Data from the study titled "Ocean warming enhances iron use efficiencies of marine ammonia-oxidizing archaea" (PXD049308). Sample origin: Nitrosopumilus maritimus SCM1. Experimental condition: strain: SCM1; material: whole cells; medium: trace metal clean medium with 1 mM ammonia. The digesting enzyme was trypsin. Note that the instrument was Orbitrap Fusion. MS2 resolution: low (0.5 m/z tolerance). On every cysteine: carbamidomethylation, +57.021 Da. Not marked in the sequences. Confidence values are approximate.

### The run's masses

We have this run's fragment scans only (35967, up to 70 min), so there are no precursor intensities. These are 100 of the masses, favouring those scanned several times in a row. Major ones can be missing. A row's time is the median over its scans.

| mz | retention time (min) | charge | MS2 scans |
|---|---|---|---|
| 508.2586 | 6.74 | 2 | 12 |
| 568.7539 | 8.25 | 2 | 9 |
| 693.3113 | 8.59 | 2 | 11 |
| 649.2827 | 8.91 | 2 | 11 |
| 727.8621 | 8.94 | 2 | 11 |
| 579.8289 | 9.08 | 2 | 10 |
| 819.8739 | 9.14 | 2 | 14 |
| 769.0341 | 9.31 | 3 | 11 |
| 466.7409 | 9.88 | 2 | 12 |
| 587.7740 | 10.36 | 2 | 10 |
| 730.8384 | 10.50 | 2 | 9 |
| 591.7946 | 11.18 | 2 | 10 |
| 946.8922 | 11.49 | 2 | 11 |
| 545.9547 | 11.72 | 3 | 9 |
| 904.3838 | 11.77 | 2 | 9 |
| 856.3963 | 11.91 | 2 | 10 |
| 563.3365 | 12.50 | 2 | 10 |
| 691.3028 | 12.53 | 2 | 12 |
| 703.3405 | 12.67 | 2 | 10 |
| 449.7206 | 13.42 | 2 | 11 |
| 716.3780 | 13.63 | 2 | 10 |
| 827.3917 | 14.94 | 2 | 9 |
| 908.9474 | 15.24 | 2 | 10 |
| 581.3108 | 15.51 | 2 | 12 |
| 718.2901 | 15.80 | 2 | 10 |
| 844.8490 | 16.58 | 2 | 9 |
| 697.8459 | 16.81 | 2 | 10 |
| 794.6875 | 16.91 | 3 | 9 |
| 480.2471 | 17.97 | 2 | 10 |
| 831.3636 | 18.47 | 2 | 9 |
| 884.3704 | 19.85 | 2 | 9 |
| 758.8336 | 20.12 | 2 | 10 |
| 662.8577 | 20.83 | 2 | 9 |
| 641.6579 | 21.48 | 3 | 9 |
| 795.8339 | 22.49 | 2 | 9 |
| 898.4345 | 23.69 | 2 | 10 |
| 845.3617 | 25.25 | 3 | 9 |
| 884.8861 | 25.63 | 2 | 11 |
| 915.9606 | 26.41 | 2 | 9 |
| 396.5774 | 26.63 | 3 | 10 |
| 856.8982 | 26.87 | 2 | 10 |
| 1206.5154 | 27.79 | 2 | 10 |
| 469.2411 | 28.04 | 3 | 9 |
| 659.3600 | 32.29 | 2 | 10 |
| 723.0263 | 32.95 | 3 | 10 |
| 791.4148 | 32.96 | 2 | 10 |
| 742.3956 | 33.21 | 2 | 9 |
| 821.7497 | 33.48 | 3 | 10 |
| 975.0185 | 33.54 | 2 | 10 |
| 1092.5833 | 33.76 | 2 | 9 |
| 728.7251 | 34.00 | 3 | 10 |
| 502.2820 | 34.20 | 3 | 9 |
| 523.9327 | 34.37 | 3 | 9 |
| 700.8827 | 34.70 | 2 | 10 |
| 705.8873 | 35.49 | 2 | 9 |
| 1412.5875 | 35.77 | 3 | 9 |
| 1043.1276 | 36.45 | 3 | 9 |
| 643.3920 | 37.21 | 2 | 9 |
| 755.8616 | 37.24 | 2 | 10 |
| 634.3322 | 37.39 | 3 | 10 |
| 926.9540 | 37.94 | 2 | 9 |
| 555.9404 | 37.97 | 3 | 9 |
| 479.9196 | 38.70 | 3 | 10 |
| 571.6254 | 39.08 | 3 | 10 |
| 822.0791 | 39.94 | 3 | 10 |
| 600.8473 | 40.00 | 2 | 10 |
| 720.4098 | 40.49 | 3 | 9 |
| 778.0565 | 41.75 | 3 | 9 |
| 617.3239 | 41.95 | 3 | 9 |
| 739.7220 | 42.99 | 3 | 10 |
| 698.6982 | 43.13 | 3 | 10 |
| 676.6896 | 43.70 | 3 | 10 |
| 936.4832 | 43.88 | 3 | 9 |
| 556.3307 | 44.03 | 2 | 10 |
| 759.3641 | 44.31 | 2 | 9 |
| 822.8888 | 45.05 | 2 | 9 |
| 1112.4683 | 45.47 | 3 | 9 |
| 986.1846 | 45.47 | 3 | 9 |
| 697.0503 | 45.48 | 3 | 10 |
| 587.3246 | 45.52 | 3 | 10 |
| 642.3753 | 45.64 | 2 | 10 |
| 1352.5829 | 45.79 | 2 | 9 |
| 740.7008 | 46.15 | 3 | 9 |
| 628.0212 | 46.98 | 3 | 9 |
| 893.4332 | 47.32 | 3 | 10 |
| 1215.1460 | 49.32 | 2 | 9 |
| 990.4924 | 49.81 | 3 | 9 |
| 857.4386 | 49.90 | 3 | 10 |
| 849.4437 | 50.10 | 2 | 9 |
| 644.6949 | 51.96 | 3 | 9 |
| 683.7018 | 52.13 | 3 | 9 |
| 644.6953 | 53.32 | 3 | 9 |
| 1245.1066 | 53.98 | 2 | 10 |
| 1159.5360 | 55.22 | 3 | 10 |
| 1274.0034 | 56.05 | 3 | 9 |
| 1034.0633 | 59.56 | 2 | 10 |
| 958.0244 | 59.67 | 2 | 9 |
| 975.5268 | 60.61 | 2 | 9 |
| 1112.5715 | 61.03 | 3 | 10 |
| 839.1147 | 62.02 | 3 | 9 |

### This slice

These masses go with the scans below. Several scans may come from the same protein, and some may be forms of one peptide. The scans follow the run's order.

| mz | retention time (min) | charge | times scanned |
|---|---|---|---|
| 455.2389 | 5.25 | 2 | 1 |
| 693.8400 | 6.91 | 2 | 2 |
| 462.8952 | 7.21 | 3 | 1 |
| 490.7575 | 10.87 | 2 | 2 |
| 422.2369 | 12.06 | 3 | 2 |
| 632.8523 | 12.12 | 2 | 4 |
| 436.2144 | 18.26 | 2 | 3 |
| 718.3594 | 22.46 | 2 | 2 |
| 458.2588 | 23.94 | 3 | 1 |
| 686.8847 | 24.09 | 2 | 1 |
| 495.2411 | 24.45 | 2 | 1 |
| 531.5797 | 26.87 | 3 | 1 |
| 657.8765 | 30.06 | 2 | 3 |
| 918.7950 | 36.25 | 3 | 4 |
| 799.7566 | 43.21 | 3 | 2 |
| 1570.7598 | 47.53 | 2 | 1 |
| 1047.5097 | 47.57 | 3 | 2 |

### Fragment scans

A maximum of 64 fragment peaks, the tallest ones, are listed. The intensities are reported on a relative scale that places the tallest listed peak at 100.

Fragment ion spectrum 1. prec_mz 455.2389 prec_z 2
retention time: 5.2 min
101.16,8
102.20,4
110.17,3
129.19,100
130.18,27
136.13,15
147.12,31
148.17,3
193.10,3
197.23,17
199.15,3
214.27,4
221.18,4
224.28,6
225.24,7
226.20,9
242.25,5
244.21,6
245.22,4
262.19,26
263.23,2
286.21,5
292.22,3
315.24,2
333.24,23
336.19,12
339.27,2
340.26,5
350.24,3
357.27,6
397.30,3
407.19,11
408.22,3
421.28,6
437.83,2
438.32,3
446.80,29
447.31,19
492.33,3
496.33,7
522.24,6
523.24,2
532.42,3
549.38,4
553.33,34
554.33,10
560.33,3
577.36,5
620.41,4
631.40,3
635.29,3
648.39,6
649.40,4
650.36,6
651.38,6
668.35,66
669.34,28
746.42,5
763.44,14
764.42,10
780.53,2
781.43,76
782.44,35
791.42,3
Proposed peptide: KLDGYADK
How sure: 99%
Not ruled out: n/a
Fragment assignments: a1 at 101.16, y1-18 at 129.19, Y immonium at 136.13, y1 at 147.12, a2 at 214.27, b2-18 at 224.28, b2-17 at 225.24, b2 at 242.25, y2-18 at 244.21, y2 at 262.19, y3-18 at 315.24, y3 at 333.24, b3-18 at 339.27, b3-17 at 340.26, b3 at 357.27, b4-17 at 397.30, y4 at 496.33, a5 at 549.38, y5 at 553.33, y5 M+1 at 554.33, b5-17 at 560.33, b5 at 577.36, a6 at 620.41, b6-17 at 631.40, b6 at 648.39, y6-18 at 650.36, y6-17 at 651.38, y6 at 668.35, y6 M+1 at 669.34, b7-17 at 746.42, b7 at 763.44, y7 at 781.43, y7 M+1 at 782.44

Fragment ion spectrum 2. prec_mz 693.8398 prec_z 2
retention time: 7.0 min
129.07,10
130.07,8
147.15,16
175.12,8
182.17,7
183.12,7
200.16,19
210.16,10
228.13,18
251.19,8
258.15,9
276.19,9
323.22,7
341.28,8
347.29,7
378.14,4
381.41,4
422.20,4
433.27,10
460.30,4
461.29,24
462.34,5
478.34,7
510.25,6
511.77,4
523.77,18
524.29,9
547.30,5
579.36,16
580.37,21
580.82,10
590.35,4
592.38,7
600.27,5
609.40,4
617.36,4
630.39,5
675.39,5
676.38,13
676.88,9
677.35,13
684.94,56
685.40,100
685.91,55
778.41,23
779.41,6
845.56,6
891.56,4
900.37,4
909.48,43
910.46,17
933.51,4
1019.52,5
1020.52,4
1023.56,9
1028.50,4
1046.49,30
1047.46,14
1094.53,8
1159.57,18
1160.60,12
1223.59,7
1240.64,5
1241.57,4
Proposed peptide: QVLHMTSENAEK
How sure: 99%
Not ruled out: n/a
Fragment assignments: y1-18 at 129.07, y1 at 147.15, a2 at 200.16, b2-18 at 210.16, b2 at 228.13, y2-18 at 258.15, y2 at 276.19, b3-18 at 323.22, b3 at 341.28, y3 at 347.29, b4-18 at 460.30, y4 or b4-17 at 461.29, b4 at 478.34, y9^2+ at 523.77, y10^2+ at 580.37, y5 at 590.35, b5-17 at 592.38, b5 at 609.40, y6 at 677.35, p-18^2+ at 684.94, y7 at 778.41, y8-18 at 891.56, y8 at 909.48, y8 M+1 at 910.46, b9-17 at 1023.56, y9-18 at 1028.50, y9 at 1046.49, y9 M+1 at 1047.46, b10-17 at 1094.53, y10 at 1159.57, y10 M+1 at 1160.60, b11-17 at 1223.59

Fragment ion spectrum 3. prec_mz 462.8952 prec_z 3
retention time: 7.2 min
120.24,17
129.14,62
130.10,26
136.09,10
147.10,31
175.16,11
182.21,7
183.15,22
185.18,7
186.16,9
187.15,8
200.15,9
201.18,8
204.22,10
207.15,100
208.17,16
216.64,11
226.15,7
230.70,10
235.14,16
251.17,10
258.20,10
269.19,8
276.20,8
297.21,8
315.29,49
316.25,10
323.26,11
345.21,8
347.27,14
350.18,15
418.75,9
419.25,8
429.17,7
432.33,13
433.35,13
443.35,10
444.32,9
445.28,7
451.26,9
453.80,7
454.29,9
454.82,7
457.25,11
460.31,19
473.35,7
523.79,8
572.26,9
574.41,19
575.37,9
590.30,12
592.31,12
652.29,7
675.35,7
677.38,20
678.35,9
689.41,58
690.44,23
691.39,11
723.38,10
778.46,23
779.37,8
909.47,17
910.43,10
Same neutral mass as scan 2, at another charge and at about the same time. The peaks in common include scan 2's y1, y2, y3, y5, y6, y7, y8 and y9^2+.
Proposed peptide: QVLHMTSENAEK
How sure: 99%
Not ruled out: n/a
Fragment assignments: y1-18 at 129.14, y1 at 147.10, a2 at 200.15, y2-18 at 258.20, y2 at 276.20, b3-18 at 323.26, y3 at 347.27, p-18^3+ at 457.25, b4-18 at 460.31, y9^2+ at 523.79, y5 at 590.30, b5-17 at 592.31, y6 at 677.38, y6 M+1 at 678.35, y7 at 778.46, y7 M+1 at 779.37, y8 at 909.47, y8 M+1 at 910.43

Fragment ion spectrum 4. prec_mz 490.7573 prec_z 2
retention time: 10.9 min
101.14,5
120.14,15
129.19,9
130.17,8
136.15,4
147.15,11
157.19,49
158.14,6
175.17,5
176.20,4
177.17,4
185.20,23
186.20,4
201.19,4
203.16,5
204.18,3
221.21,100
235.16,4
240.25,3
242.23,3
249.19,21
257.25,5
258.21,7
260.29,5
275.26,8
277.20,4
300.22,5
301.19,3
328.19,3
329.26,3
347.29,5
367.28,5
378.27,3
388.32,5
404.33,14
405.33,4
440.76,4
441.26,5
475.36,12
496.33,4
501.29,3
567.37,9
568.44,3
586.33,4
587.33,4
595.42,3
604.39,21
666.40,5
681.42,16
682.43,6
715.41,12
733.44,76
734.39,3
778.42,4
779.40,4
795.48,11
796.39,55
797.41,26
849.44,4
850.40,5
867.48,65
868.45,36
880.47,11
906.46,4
Proposed peptide: IADNYGSLK
How sure: 99%
Not ruled out: n/a
Fragment assignments: y1-18 at 129.19, Y immonium at 136.15, y1 at 147.15, a2 at 157.19, b2 at 185.20, y2-18 at 242.23, y2 at 260.29, y5-18^2+ at 275.26, b3 at 300.22, y3 at 347.29, y4 at 404.33, y4 M+1 at 405.33, y5 at 567.37, y5 M+1 at 568.44, y6 at 681.42, y6 M+1 at 682.43, y7-18 at 778.42, y7-17 at 779.40, y7 at 796.39, y7 M+1 at 797.41, y8-18 at 849.44, y8-17 at 850.40, y8 at 867.48, y8 M+1 at 868.45

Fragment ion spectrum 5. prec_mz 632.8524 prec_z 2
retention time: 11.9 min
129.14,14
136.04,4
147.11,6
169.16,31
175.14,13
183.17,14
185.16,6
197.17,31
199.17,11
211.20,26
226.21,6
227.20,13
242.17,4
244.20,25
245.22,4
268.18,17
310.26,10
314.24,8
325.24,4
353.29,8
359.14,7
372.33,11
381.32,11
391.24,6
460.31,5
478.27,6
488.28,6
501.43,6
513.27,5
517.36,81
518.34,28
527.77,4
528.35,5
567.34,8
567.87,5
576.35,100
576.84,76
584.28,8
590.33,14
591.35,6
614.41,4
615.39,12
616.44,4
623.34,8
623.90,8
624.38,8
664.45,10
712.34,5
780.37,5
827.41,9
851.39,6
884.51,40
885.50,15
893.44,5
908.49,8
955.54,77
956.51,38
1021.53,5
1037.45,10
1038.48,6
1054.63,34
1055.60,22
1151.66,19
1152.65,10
Proposed peptide: IPVAGYYEKPK
How sure: 99%
Not ruled out: n/a
Fragment assignments: y1-18 at 129.14, Y immonium at 136.04, y1 at 147.11, a2 at 183.17, b2 at 211.20, y2-18 at 226.21, y2-17 at 227.20, y2 at 244.20, b3 at 310.26, a4 at 353.29, y3 at 372.33, b4 at 381.32, y8^2+ at 478.27, y4 at 501.43, y9^2+ at 527.77, y10^2+ at 576.35, p-18^2+ at 623.90, y5 at 664.45, y6 at 827.41, y7 at 884.51, y7 M+1 at 885.50, b8 at 893.44, y8 at 955.54, y8 M+1 at 956.51, b9 at 1021.53, y9 at 1054.63, y9 M+1 at 1055.60, y10 at 1151.66, y10 M+1 at 1152.65

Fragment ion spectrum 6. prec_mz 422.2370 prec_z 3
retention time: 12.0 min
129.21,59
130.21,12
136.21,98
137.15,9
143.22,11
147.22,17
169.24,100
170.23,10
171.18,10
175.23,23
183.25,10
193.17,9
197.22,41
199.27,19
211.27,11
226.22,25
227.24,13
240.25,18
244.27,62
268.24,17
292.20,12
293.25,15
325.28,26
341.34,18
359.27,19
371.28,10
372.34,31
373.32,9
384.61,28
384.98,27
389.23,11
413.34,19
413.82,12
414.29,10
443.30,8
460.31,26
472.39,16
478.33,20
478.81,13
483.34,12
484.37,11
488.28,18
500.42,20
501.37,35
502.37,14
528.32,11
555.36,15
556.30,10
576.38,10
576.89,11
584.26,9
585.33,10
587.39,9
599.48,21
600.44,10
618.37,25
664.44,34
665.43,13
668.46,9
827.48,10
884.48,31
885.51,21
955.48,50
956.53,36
The same neutral mass as scan 5, in a different charge state and at about the same time. Shared peaks include that scan's y3, y4, y5, y6, y7, y8, y8^2+ and y10^2+.
Proposed peptide: IPVAGYYEKPK
How sure: 99%
Not ruled out: n/a
Fragment assignments: y1-18 at 129.21, Y immonium at 136.21, y1 at 147.22, a2 at 183.25, b2-18 at 193.17, b2 at 211.27, y2-18 at 226.22, y2 at 244.27, b6-18^2+ or b3-18 at 292.20, y3 at 372.34, y3 M+1 at 373.32, y8^2+ at 478.33, y4-18 at 483.34, y4 at 501.37, y4 M+1 at 502.37, y10^2+ at 576.38, y5 at 664.44, y5 M+1 at 665.43, y6 at 827.48, y7 at 884.48, y7 M+1 at 885.51, y8 at 955.48, y8 M+1 at 956.53

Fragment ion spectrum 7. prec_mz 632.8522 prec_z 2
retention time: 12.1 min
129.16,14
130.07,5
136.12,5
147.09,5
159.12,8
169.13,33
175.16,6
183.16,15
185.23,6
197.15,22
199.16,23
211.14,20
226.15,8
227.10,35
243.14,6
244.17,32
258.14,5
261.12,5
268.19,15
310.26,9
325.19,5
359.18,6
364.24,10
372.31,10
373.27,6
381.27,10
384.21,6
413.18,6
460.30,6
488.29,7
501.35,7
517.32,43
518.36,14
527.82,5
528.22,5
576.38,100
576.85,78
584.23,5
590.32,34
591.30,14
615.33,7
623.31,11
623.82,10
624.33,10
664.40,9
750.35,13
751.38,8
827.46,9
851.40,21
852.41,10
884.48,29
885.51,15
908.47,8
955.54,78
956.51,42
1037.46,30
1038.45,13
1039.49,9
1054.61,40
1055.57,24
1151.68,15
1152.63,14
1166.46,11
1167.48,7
Same precursor as scan 5 and at about the same time. Shared peaks include that scan's y5, y6, y7, y8, y9, y9^2+, y10 and y10^2+.
Proposed peptide: IPVAGYYEKPK
How sure: 99%
Not ruled out: n/a
Fragment assignments: y1-18 at 129.16, Y immonium at 136.12, y1 at 147.09, a2 at 183.16, b2 at 211.14, y2-18 at 226.15, y2 at 244.17, b3 at 310.26, b4-17 at 364.24, y3 at 372.31, b4 at 381.27, y4 at 501.35, y9^2+ at 527.82, y10^2+ at 576.38, p-18^2+ at 623.82, y5 at 664.40, y6 at 827.46, y7 at 884.48, y7 M+1 at 885.51, y8 at 955.54, y8 M+1 at 956.51, y9 at 1054.61, y9 M+1 at 1055.57, y10 at 1151.68

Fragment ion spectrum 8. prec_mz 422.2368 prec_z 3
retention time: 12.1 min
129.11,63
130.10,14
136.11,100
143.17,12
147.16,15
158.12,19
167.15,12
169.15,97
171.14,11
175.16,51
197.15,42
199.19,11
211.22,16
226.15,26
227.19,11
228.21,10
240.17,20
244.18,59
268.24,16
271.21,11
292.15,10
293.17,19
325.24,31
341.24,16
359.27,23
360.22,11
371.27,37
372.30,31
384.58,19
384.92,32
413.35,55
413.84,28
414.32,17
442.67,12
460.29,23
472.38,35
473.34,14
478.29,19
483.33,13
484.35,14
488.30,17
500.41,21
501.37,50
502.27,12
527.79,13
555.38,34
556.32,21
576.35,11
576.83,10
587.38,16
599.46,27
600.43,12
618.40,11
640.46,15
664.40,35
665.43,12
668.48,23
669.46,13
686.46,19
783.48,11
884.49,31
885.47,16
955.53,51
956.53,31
Same precursor as scan 6 and at about the same time. Shared peaks include scan 6's y2, y3, y4, y5, y7, y8, y8^2+ and y10^2+.
Proposed peptide: IPVAGYYEKPK
How sure: 99%
Not ruled out: n/a
Fragment assignments: y1-18 at 129.11, Y immonium at 136.11, y1 at 147.16, b2 at 211.22, y2-18 at 226.15, y2 at 244.18, b6-18^2+ or b3-18 at 292.15, y3 at 372.30, y10^3+ at 384.92, y7^2+ at 442.67, y8^2+ at 478.29, y4-18 at 483.33, y4-17 at 484.35, y4 at 501.37, y4 M+1 at 502.27, y9^2+ at 527.79, y10^2+ at 576.35, y5 at 664.40, y5 M+1 at 665.43, y7 at 884.49, y7 M+1 at 885.47, y8 at 955.53, y8 M+1 at 956.53

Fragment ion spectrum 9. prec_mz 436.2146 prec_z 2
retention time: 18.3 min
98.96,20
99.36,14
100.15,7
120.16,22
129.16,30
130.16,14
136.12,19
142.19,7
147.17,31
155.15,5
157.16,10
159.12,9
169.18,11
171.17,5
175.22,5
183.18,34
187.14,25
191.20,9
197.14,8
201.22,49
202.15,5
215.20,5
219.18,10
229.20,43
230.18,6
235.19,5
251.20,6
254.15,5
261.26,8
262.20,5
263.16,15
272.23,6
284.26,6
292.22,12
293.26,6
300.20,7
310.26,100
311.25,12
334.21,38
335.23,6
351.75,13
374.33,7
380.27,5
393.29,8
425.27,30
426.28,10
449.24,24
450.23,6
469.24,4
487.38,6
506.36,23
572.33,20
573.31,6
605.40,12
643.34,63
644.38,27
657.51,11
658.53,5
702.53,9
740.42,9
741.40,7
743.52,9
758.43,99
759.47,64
Proposed peptide: LDAFDYK
How sure: 99%
Not ruled out: n/a
Fragment assignments: F immonium at 120.16, y1-18 at 129.16, Y immonium at 136.12, y1 at 147.17, a2 at 201.22, b2 at 229.20, a3 at 272.23, y2-18 at 292.22, b3 at 300.20, y2 at 310.26, y3 at 425.27, y3 M+1 at 426.28, y4 at 572.33, y4 M+1 at 573.31, y5 at 643.34, y5 M+1 at 644.38, y6-18 at 740.42, y6 at 758.43

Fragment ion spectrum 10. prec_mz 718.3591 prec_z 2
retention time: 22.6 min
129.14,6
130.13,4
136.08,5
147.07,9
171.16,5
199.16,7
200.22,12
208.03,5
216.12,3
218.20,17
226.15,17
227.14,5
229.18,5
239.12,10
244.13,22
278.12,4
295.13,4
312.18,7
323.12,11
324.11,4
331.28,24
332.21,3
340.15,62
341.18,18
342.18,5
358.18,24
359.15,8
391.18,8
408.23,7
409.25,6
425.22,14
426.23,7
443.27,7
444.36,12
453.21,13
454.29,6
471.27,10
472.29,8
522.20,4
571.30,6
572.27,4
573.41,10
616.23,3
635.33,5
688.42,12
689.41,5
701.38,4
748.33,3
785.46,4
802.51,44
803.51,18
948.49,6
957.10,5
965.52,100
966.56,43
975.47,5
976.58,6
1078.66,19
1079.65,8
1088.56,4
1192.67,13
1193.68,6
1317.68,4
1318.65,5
Proposed peptide: ENNLYNDEILAK
How sure: 99%
Not ruled out: n/a
Fragment assignments: y1-18 at 129.14, Y immonium at 136.08, y1 at 147.07, y2-18 at 200.22, a2 at 216.12, y2 at 218.20, b2-18 at 226.15, b2 at 244.13, y3 at 331.28, b3-18 at 340.15, b3 at 358.18, b3 M+1 at 359.15, a4 at 443.27, y4 at 444.36, b4-18 at 453.21, b4 at 471.27, y5 at 573.41, b5-18 at 616.23, y6 at 688.42, y6 M+1 at 689.41, b6 at 748.33, y7-17 at 785.46, y7 at 802.51, y7 M+1 at 803.51, y8-17 at 948.49, y8 at 965.52, y8 M+1 at 966.56, b8-17 at 975.47, y9 at 1078.66, y9 M+1 at 1079.65, b9-17 at 1088.56, y10 at 1192.67, y10 M+1 at 1193.68

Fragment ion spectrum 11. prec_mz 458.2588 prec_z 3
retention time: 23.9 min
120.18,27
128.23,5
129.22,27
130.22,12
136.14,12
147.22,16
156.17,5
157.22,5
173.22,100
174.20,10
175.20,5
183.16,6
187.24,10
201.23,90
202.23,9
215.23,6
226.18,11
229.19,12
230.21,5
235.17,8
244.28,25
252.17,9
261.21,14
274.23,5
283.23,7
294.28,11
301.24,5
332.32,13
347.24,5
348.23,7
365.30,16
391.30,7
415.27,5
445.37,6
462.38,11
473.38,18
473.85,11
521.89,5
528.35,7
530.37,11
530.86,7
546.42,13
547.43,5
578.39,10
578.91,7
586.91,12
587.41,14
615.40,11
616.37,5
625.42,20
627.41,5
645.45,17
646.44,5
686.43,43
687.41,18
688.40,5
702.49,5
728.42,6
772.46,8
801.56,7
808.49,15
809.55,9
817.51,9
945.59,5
Proposed peptide: SLINHYVTLANK
How sure: 99%
Not ruled out: n/a
Fragment assignments: y1-18 at 129.22, Y immonium at 136.14, y1 at 147.22, a2 at 173.22, b2-18 at 183.16, b2 at 201.23, y2-17 at 244.28, y2 at 261.21, b5^2+ at 283.23, y3 at 332.32, y4 at 445.37, y8^2+ at 473.38, y5-18 at 528.35, y9^2+ at 530.37, y5 at 546.42, y10^2+ at 586.91, y6 at 645.45, y6 M+1 at 646.44, b6 at 728.42, y7 at 808.49, y8 at 945.59

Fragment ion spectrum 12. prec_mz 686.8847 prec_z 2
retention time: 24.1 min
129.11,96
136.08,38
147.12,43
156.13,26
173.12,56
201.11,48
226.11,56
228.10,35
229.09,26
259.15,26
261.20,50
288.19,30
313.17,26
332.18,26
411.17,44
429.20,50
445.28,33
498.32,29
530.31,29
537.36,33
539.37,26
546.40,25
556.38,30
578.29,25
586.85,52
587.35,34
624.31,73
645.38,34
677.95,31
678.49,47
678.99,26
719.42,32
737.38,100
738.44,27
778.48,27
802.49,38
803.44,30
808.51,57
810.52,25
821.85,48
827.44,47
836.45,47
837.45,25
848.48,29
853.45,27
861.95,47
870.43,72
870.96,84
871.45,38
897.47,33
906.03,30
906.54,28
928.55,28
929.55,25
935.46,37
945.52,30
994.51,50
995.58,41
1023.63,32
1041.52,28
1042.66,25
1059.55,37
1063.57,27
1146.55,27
Same neutral mass as scan 11, in a different charge state and at about the same time. The peaks in common include that scan's y3, y4, y5, y6, y7, y8, y9^2+ and y10^2+.
Proposed peptide: SLINHYVTLANK
How sure: 99%
Not ruled out: n/a
Fragment assignments: y1-18 at 129.11, Y immonium at 136.08, y1 at 147.12, a2 at 173.12, b2 at 201.11, y2 at 261.20, y3 at 332.18, y4 at 445.28, y9^2+ at 530.31, a5 at 537.36, y5 at 546.40, y10^2+ at 586.85, y6 at 645.38, p-18^2+ at 677.95, y7 at 808.51, b7 at 827.44, b8 at 928.55, y8 at 945.52, b9 or y9-18 at 1041.52, y9 at 1059.55

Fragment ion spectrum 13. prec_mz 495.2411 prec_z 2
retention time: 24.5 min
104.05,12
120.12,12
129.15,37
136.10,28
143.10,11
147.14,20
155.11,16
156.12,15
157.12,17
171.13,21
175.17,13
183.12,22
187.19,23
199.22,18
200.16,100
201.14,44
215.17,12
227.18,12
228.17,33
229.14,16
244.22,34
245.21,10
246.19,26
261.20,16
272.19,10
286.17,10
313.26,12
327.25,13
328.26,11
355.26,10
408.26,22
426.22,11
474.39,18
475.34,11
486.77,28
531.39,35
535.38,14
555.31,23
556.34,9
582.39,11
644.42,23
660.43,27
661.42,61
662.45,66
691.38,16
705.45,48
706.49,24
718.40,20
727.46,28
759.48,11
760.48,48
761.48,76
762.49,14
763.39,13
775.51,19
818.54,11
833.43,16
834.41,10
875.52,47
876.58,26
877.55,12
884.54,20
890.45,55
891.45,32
Proposed peptide: VGDYFFNK
How sure: 99%
Not ruled out: n/a
Fragment assignments: F immonium at 120.12, a2 at 129.15, Y immonium at 136.10, y1 at 147.14, b2 at 157.12, a3 at 244.22, y2 at 261.20, b3 at 272.19, y3 at 408.26, y4 at 555.31, y4 M+1 at 556.34, b5 at 582.39, y5 at 718.40, y6 at 833.43, y6 M+1 at 834.41, y7 at 890.45, y7 M+1 at 891.45

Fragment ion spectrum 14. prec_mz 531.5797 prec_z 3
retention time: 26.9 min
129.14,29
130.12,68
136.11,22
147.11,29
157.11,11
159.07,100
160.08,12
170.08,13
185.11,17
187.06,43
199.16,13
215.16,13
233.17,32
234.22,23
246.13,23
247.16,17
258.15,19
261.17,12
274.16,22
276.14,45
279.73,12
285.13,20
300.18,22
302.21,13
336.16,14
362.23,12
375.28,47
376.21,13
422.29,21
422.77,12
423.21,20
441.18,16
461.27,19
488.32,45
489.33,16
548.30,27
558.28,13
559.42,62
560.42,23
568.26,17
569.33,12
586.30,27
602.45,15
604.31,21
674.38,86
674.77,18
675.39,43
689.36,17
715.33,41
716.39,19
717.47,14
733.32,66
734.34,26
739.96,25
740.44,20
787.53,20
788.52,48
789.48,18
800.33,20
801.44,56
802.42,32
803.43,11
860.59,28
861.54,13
Proposed peptide: ESHSYEWDALVEK
How sure: 99%
Not ruled out: n/a
Fragment assignments: y1-18 at 129.14, y1-17 at 130.12, Y immonium at 136.11, y1 at 147.11, W immonium at 159.07, y2-18 at 258.15, y2 at 276.14, b3-18 at 336.16, y3 at 375.28, y3 M+1 at 376.21, b4 at 441.18, y4 at 488.32, y4 M+1 at 489.33, y5 at 559.42, y5 M+1 at 560.42, b5 at 604.31, y6 at 674.38, b6 at 733.32, b6 M+1 at 734.34, y7 at 860.59, y7 M+1 at 861.54

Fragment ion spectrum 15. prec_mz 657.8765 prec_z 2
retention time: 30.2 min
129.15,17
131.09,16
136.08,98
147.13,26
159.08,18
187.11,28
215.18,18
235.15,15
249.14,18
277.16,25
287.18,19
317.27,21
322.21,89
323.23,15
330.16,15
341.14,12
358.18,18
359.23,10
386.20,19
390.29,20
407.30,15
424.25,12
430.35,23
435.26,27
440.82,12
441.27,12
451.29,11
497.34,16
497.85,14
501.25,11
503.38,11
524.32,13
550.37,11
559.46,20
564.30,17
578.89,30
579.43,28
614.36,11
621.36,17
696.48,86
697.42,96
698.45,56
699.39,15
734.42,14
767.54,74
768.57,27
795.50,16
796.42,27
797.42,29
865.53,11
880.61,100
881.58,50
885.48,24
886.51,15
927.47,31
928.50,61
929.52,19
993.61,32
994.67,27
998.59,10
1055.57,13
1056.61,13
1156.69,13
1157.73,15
Proposed peptide: SAYLLAHEIGLK
How sure: 99%
Not ruled out: n/a
Fragment assignments: y1-18 at 129.15, a2 at 131.09, Y immonium at 136.08, y1 at 147.13, b2 at 159.08, y3 at 317.27, b3 at 322.21, a4 at 407.30, y4 at 430.35, b4 at 435.26, y8^2+ at 440.82, y9^2+ at 497.34, y5 at 559.46, y10^2+ at 578.89, y6 at 696.48, y7 at 767.54, y7 M+1 at 768.57, y8 at 880.61, y8 M+1 at 881.58, b8 at 885.48, b8 M+1 at 886.51, y9 at 993.61, b9 at 998.59, b10 at 1055.57, y10 at 1156.69

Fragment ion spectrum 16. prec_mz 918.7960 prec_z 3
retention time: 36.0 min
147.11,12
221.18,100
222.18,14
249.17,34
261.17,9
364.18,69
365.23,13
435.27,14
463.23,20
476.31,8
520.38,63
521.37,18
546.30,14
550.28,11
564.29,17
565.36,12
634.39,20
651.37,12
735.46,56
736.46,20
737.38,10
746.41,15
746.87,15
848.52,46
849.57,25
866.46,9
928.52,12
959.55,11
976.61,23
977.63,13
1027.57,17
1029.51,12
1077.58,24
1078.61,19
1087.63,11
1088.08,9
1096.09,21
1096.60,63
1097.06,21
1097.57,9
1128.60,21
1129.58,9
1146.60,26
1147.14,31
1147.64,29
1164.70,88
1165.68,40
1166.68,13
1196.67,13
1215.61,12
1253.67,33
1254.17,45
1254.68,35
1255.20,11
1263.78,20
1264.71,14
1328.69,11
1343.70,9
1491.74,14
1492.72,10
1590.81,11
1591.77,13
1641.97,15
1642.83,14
Proposed peptide: TFDVTPSEHVTNYVSTQITNPYIK
How sure: 99%
Not ruled out: n/a
Fragment assignments: y1 at 147.11, a2 at 221.18, b2 at 249.17, b3 at 364.18, b3 M+1 at 365.23, a4 at 435.27, b4 at 463.23, y4 at 520.38, y4 M+1 at 521.37, b5-18 at 546.30, b5 at 564.29, y5 at 634.39, y6 at 735.46, y6 M+1 at 736.46, b13^2+ at 746.41, y7 at 848.52, y7 M+1 at 849.57, y8-17 at 959.55, y8 at 976.61, y8 M+1 at 977.63, y9 at 1077.58, y9 M+1 at 1078.61, y19^2+ at 1096.09, y20^2+ or y10-18 at 1146.60, y10-17 at 1147.64, y10 at 1164.70, y10 M+1 at 1165.68, y22^2+ at 1253.67, y11 at 1263.78, y11 M+1 at 1264.71, b12 at 1328.69, b13 at 1491.74, b13 M+1 at 1492.72, b14 at 1590.81, b14 M+1 at 1591.77, y14 at 1641.97, y14 M+1 at 1642.83

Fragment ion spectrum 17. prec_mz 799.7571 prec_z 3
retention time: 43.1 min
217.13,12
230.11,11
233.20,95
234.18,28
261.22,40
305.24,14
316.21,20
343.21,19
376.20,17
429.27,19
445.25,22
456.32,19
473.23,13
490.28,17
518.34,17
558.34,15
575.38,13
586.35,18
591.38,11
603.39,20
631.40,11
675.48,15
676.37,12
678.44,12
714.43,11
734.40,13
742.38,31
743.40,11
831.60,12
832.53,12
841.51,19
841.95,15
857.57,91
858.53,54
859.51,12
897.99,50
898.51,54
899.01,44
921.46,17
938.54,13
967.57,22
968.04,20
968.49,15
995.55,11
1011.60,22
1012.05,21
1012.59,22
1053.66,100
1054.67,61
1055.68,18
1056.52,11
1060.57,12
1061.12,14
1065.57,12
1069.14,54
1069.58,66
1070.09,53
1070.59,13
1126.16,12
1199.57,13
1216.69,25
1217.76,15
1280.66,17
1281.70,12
Proposed peptide: FLDNIIDVNHYPVPEINVASK
How sure: 99%
Not ruled out: n/a
Fragment assignments: y2-17 at 217.13, a2 at 233.20, y2 at 234.18, b2 at 261.22, y3 at 305.24, y6^2+ at 316.21, b3 at 376.20, y8^2+ at 429.27, b4-17 at 473.23, b4 at 490.28, y5 at 518.34, a5 at 575.38, b5-17 at 586.35, b10^2+ at 591.38, b5 at 603.39, y6 at 631.40, y13^2+ at 734.40, b7 at 831.60, y15^2+ at 841.51, y8 at 857.57, y8 M+1 at 858.53, y16^2+ at 897.99, y9-18 at 938.54, y18^2+ at 1011.60, y10 at 1053.66, y10 M+1 at 1054.67, y19^2+ at 1069.14, y11 at 1216.69, y11 M+1 at 1217.76

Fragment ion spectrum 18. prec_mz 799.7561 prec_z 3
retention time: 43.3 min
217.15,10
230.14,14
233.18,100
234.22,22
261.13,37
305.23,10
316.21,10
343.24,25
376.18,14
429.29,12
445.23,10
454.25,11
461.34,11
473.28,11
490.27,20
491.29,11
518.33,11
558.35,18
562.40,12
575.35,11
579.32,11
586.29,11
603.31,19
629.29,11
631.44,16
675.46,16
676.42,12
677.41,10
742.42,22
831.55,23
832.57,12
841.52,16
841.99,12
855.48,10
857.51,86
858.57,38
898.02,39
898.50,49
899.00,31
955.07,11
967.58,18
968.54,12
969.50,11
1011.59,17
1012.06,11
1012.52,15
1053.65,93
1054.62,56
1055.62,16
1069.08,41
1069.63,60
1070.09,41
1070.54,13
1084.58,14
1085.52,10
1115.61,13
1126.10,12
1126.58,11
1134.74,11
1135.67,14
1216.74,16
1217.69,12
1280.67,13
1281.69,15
The same precursor as scan 17 and at about the same time. Recurring here: scan 17's y8, y8^2+, y10, y11, y15^2+, y16^2+, y18^2+ and y19^2+.
Proposed peptide: FLDNIIDVNHYPVPEINVASK
How sure: 99%
Not ruled out: n/a
Fragment assignments: y2-17 at 217.15, a2 at 233.18, y2 at 234.22, b2 at 261.13, y3 at 305.23, y6^2+ at 316.21, b3 at 376.18, y8^2+ at 429.29, b4-17 at 473.28, b4 at 490.27, y5 at 518.33, a5 at 575.35, b5-17 at 586.29, b5 at 603.31, y6 at 631.44, y7-18 at 742.42, b7 at 831.55, b7 M+1 at 832.57, y15^2+ at 841.52, y8 at 857.51, y8 M+1 at 858.57, y16^2+ at 898.02, y18^2+ at 1011.59, y10 at 1053.65, y10 M+1 at 1054.62, y19^2+ at 1069.08, y11 at 1216.74, y11 M+1 at 1217.69

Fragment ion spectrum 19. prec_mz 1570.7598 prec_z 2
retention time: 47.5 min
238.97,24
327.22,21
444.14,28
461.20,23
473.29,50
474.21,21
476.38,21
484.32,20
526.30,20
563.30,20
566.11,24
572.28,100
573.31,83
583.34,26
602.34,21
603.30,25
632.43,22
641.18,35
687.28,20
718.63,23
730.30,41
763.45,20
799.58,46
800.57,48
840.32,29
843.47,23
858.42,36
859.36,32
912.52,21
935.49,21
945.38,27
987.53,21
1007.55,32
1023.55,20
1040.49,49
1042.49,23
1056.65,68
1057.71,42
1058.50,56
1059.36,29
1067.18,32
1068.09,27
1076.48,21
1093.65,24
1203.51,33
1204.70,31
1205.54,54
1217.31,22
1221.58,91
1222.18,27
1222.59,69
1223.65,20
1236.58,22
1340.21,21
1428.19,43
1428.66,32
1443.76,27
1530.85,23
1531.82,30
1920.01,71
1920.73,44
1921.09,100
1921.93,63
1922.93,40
Proposed peptide: ATNPCGEQSLYPYESCNLGSINLVNLVK
How sure: 90%
Not ruled out: n/a
Fragment assignments: y4 at 473.29, y4 M+1 at 474.21, b5-18 at 526.30, y5 at 572.28, b6-18 at 583.34, b7 at 730.30, y7 at 799.58, b8-18 at 840.32, b8 at 858.42, y8 at 912.52, b9 at 945.38, b10-18 at 1040.49, y10 at 1056.65, y10 M+1 at 1057.71, b10 at 1058.50, b10 M+1 at 1059.36, b11-18 at 1203.51, b11-18 M+1 at 1204.70, b11 at 1221.58, y25^2+ at 1428.19, y13 at 1443.76, y14 at 1530.85, y17 at 1920.01

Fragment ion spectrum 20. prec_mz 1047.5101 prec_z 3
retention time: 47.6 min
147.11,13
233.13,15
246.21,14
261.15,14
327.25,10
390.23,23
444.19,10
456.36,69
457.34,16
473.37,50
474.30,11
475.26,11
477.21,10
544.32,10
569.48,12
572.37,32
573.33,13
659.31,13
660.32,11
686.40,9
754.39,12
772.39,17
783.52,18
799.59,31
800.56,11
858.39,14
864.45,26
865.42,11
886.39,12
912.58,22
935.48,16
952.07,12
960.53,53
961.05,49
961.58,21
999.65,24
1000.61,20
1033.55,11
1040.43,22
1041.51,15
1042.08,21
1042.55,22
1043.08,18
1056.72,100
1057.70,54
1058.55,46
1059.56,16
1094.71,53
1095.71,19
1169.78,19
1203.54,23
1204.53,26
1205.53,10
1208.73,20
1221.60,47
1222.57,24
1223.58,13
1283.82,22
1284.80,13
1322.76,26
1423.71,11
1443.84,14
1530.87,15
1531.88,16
The same neutral mass as scan 19, in a different charge state and at about the same time. Shared peaks include scan 19's b11, y4, y5, y7, y8, y10, y13 and y14.
Proposed peptide: ATNPCGEQSLYPYESCNLGSINLVNLVK
How sure: 99%
Not ruled out: n/a
Fragment assignments: y1 at 147.11, y2 at 246.21, y4-17 at 456.36, y4-17 M+1 at 457.34, y4 at 473.37, y4 M+1 at 474.30, b5 at 544.32, y5 at 572.37, y7 at 799.59, y7 M+1 at 800.56, b8 at 858.39, y8 at 912.58, y17^2+ at 960.53, y9 at 999.65, b10-18 at 1040.43, y18^2+ at 1042.08, y10 at 1056.72, y10 M+1 at 1057.70, y11 at 1169.78, b11-18 at 1203.54, b11-17 at 1204.53, b11-17 M+1 at 1205.53, b11 at 1221.60, b11 M+1 at 1222.57, y12 at 1283.82, y12 M+1 at 1284.80, y13 at 1443.84, y14 at 1530.87, y14 M+1 at 1531.88

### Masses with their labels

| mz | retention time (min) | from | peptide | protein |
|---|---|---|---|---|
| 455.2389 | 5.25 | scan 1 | KLDGYADK | Vitamin B12-dependent ribonucleotide reductase (A9A645) |
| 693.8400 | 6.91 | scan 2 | QVLHMTSENAEK | Vitamin B12-dependent ribonucleotide reductase (A9A645) |
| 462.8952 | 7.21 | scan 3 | QVLHMTSENAEK | Vitamin B12-dependent ribonucleotide reductase (A9A645) |
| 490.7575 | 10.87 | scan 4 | IADNYGSLK | Vitamin B12-dependent ribonucleotide reductase (A9A645) |
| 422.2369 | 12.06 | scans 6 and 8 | IPVAGYYEKPK | Vitamin B12-dependent ribonucleotide reductase (A9A645) |
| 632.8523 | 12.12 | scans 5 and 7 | IPVAGYYEKPK | Vitamin B12-dependent ribonucleotide reductase (A9A645) |
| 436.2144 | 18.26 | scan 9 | LDAFDYK | Vitamin B12-dependent ribonucleotide reductase (A9A645) |
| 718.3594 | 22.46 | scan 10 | ENNLYNDEILAK | Vitamin B12-dependent ribonucleotide reductase (A9A645) |
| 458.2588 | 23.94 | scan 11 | SLINHYVTLANK | Vitamin B12-dependent ribonucleotide reductase (A9A645) |
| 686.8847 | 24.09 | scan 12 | SLINHYVTLANK | Vitamin B12-dependent ribonucleotide reductase (A9A645) |
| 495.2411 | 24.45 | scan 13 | VGDYFFNK | Vitamin B12-dependent ribonucleotide reductase (A9A645) |
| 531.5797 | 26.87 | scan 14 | ESHSYEWDALVEK | Vitamin B12-dependent ribonucleotide reductase (A9A645) |
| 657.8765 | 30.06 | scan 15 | SAYLLAHEIGLK | Vitamin B12-dependent ribonucleotide reductase (A9A645) |
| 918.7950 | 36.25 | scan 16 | TFDVTPSEHVTNYVSTQITNPYIK | Vitamin B12-dependent ribonucleotide reductase (A9A645) |
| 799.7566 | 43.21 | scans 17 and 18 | FLDNIIDVNHYPVPEINVASK | Vitamin B12-dependent ribonucleotide reductase (A9A645) |
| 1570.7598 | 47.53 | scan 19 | ATNPCGEQSLYPYESCNLGSINLVNLVK | Vitamin B12-dependent ribonucleotide reductase (A9A645) |
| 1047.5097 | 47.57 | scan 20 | ATNPCGEQSLYPYESCNLGSINLVNLVK | Vitamin B12-dependent ribonucleotide reductase (A9A645) |

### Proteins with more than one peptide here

- Scans 1, 2, 3, 4, 5, 6, 7, 8, 9, 10, 11, 12, 13, 14, 15, 16, 17, 18, 19 and 20: 13 peptides of Vitamin B12-dependent ribonucleotide reductase (Nmar_1627, A9A645). These scans cover residues 192-198, 201-208, 213-224, 242-249, 465-492, 516-536, 606-629, 689-709, 765-776 and 789-824 of its 884 residues.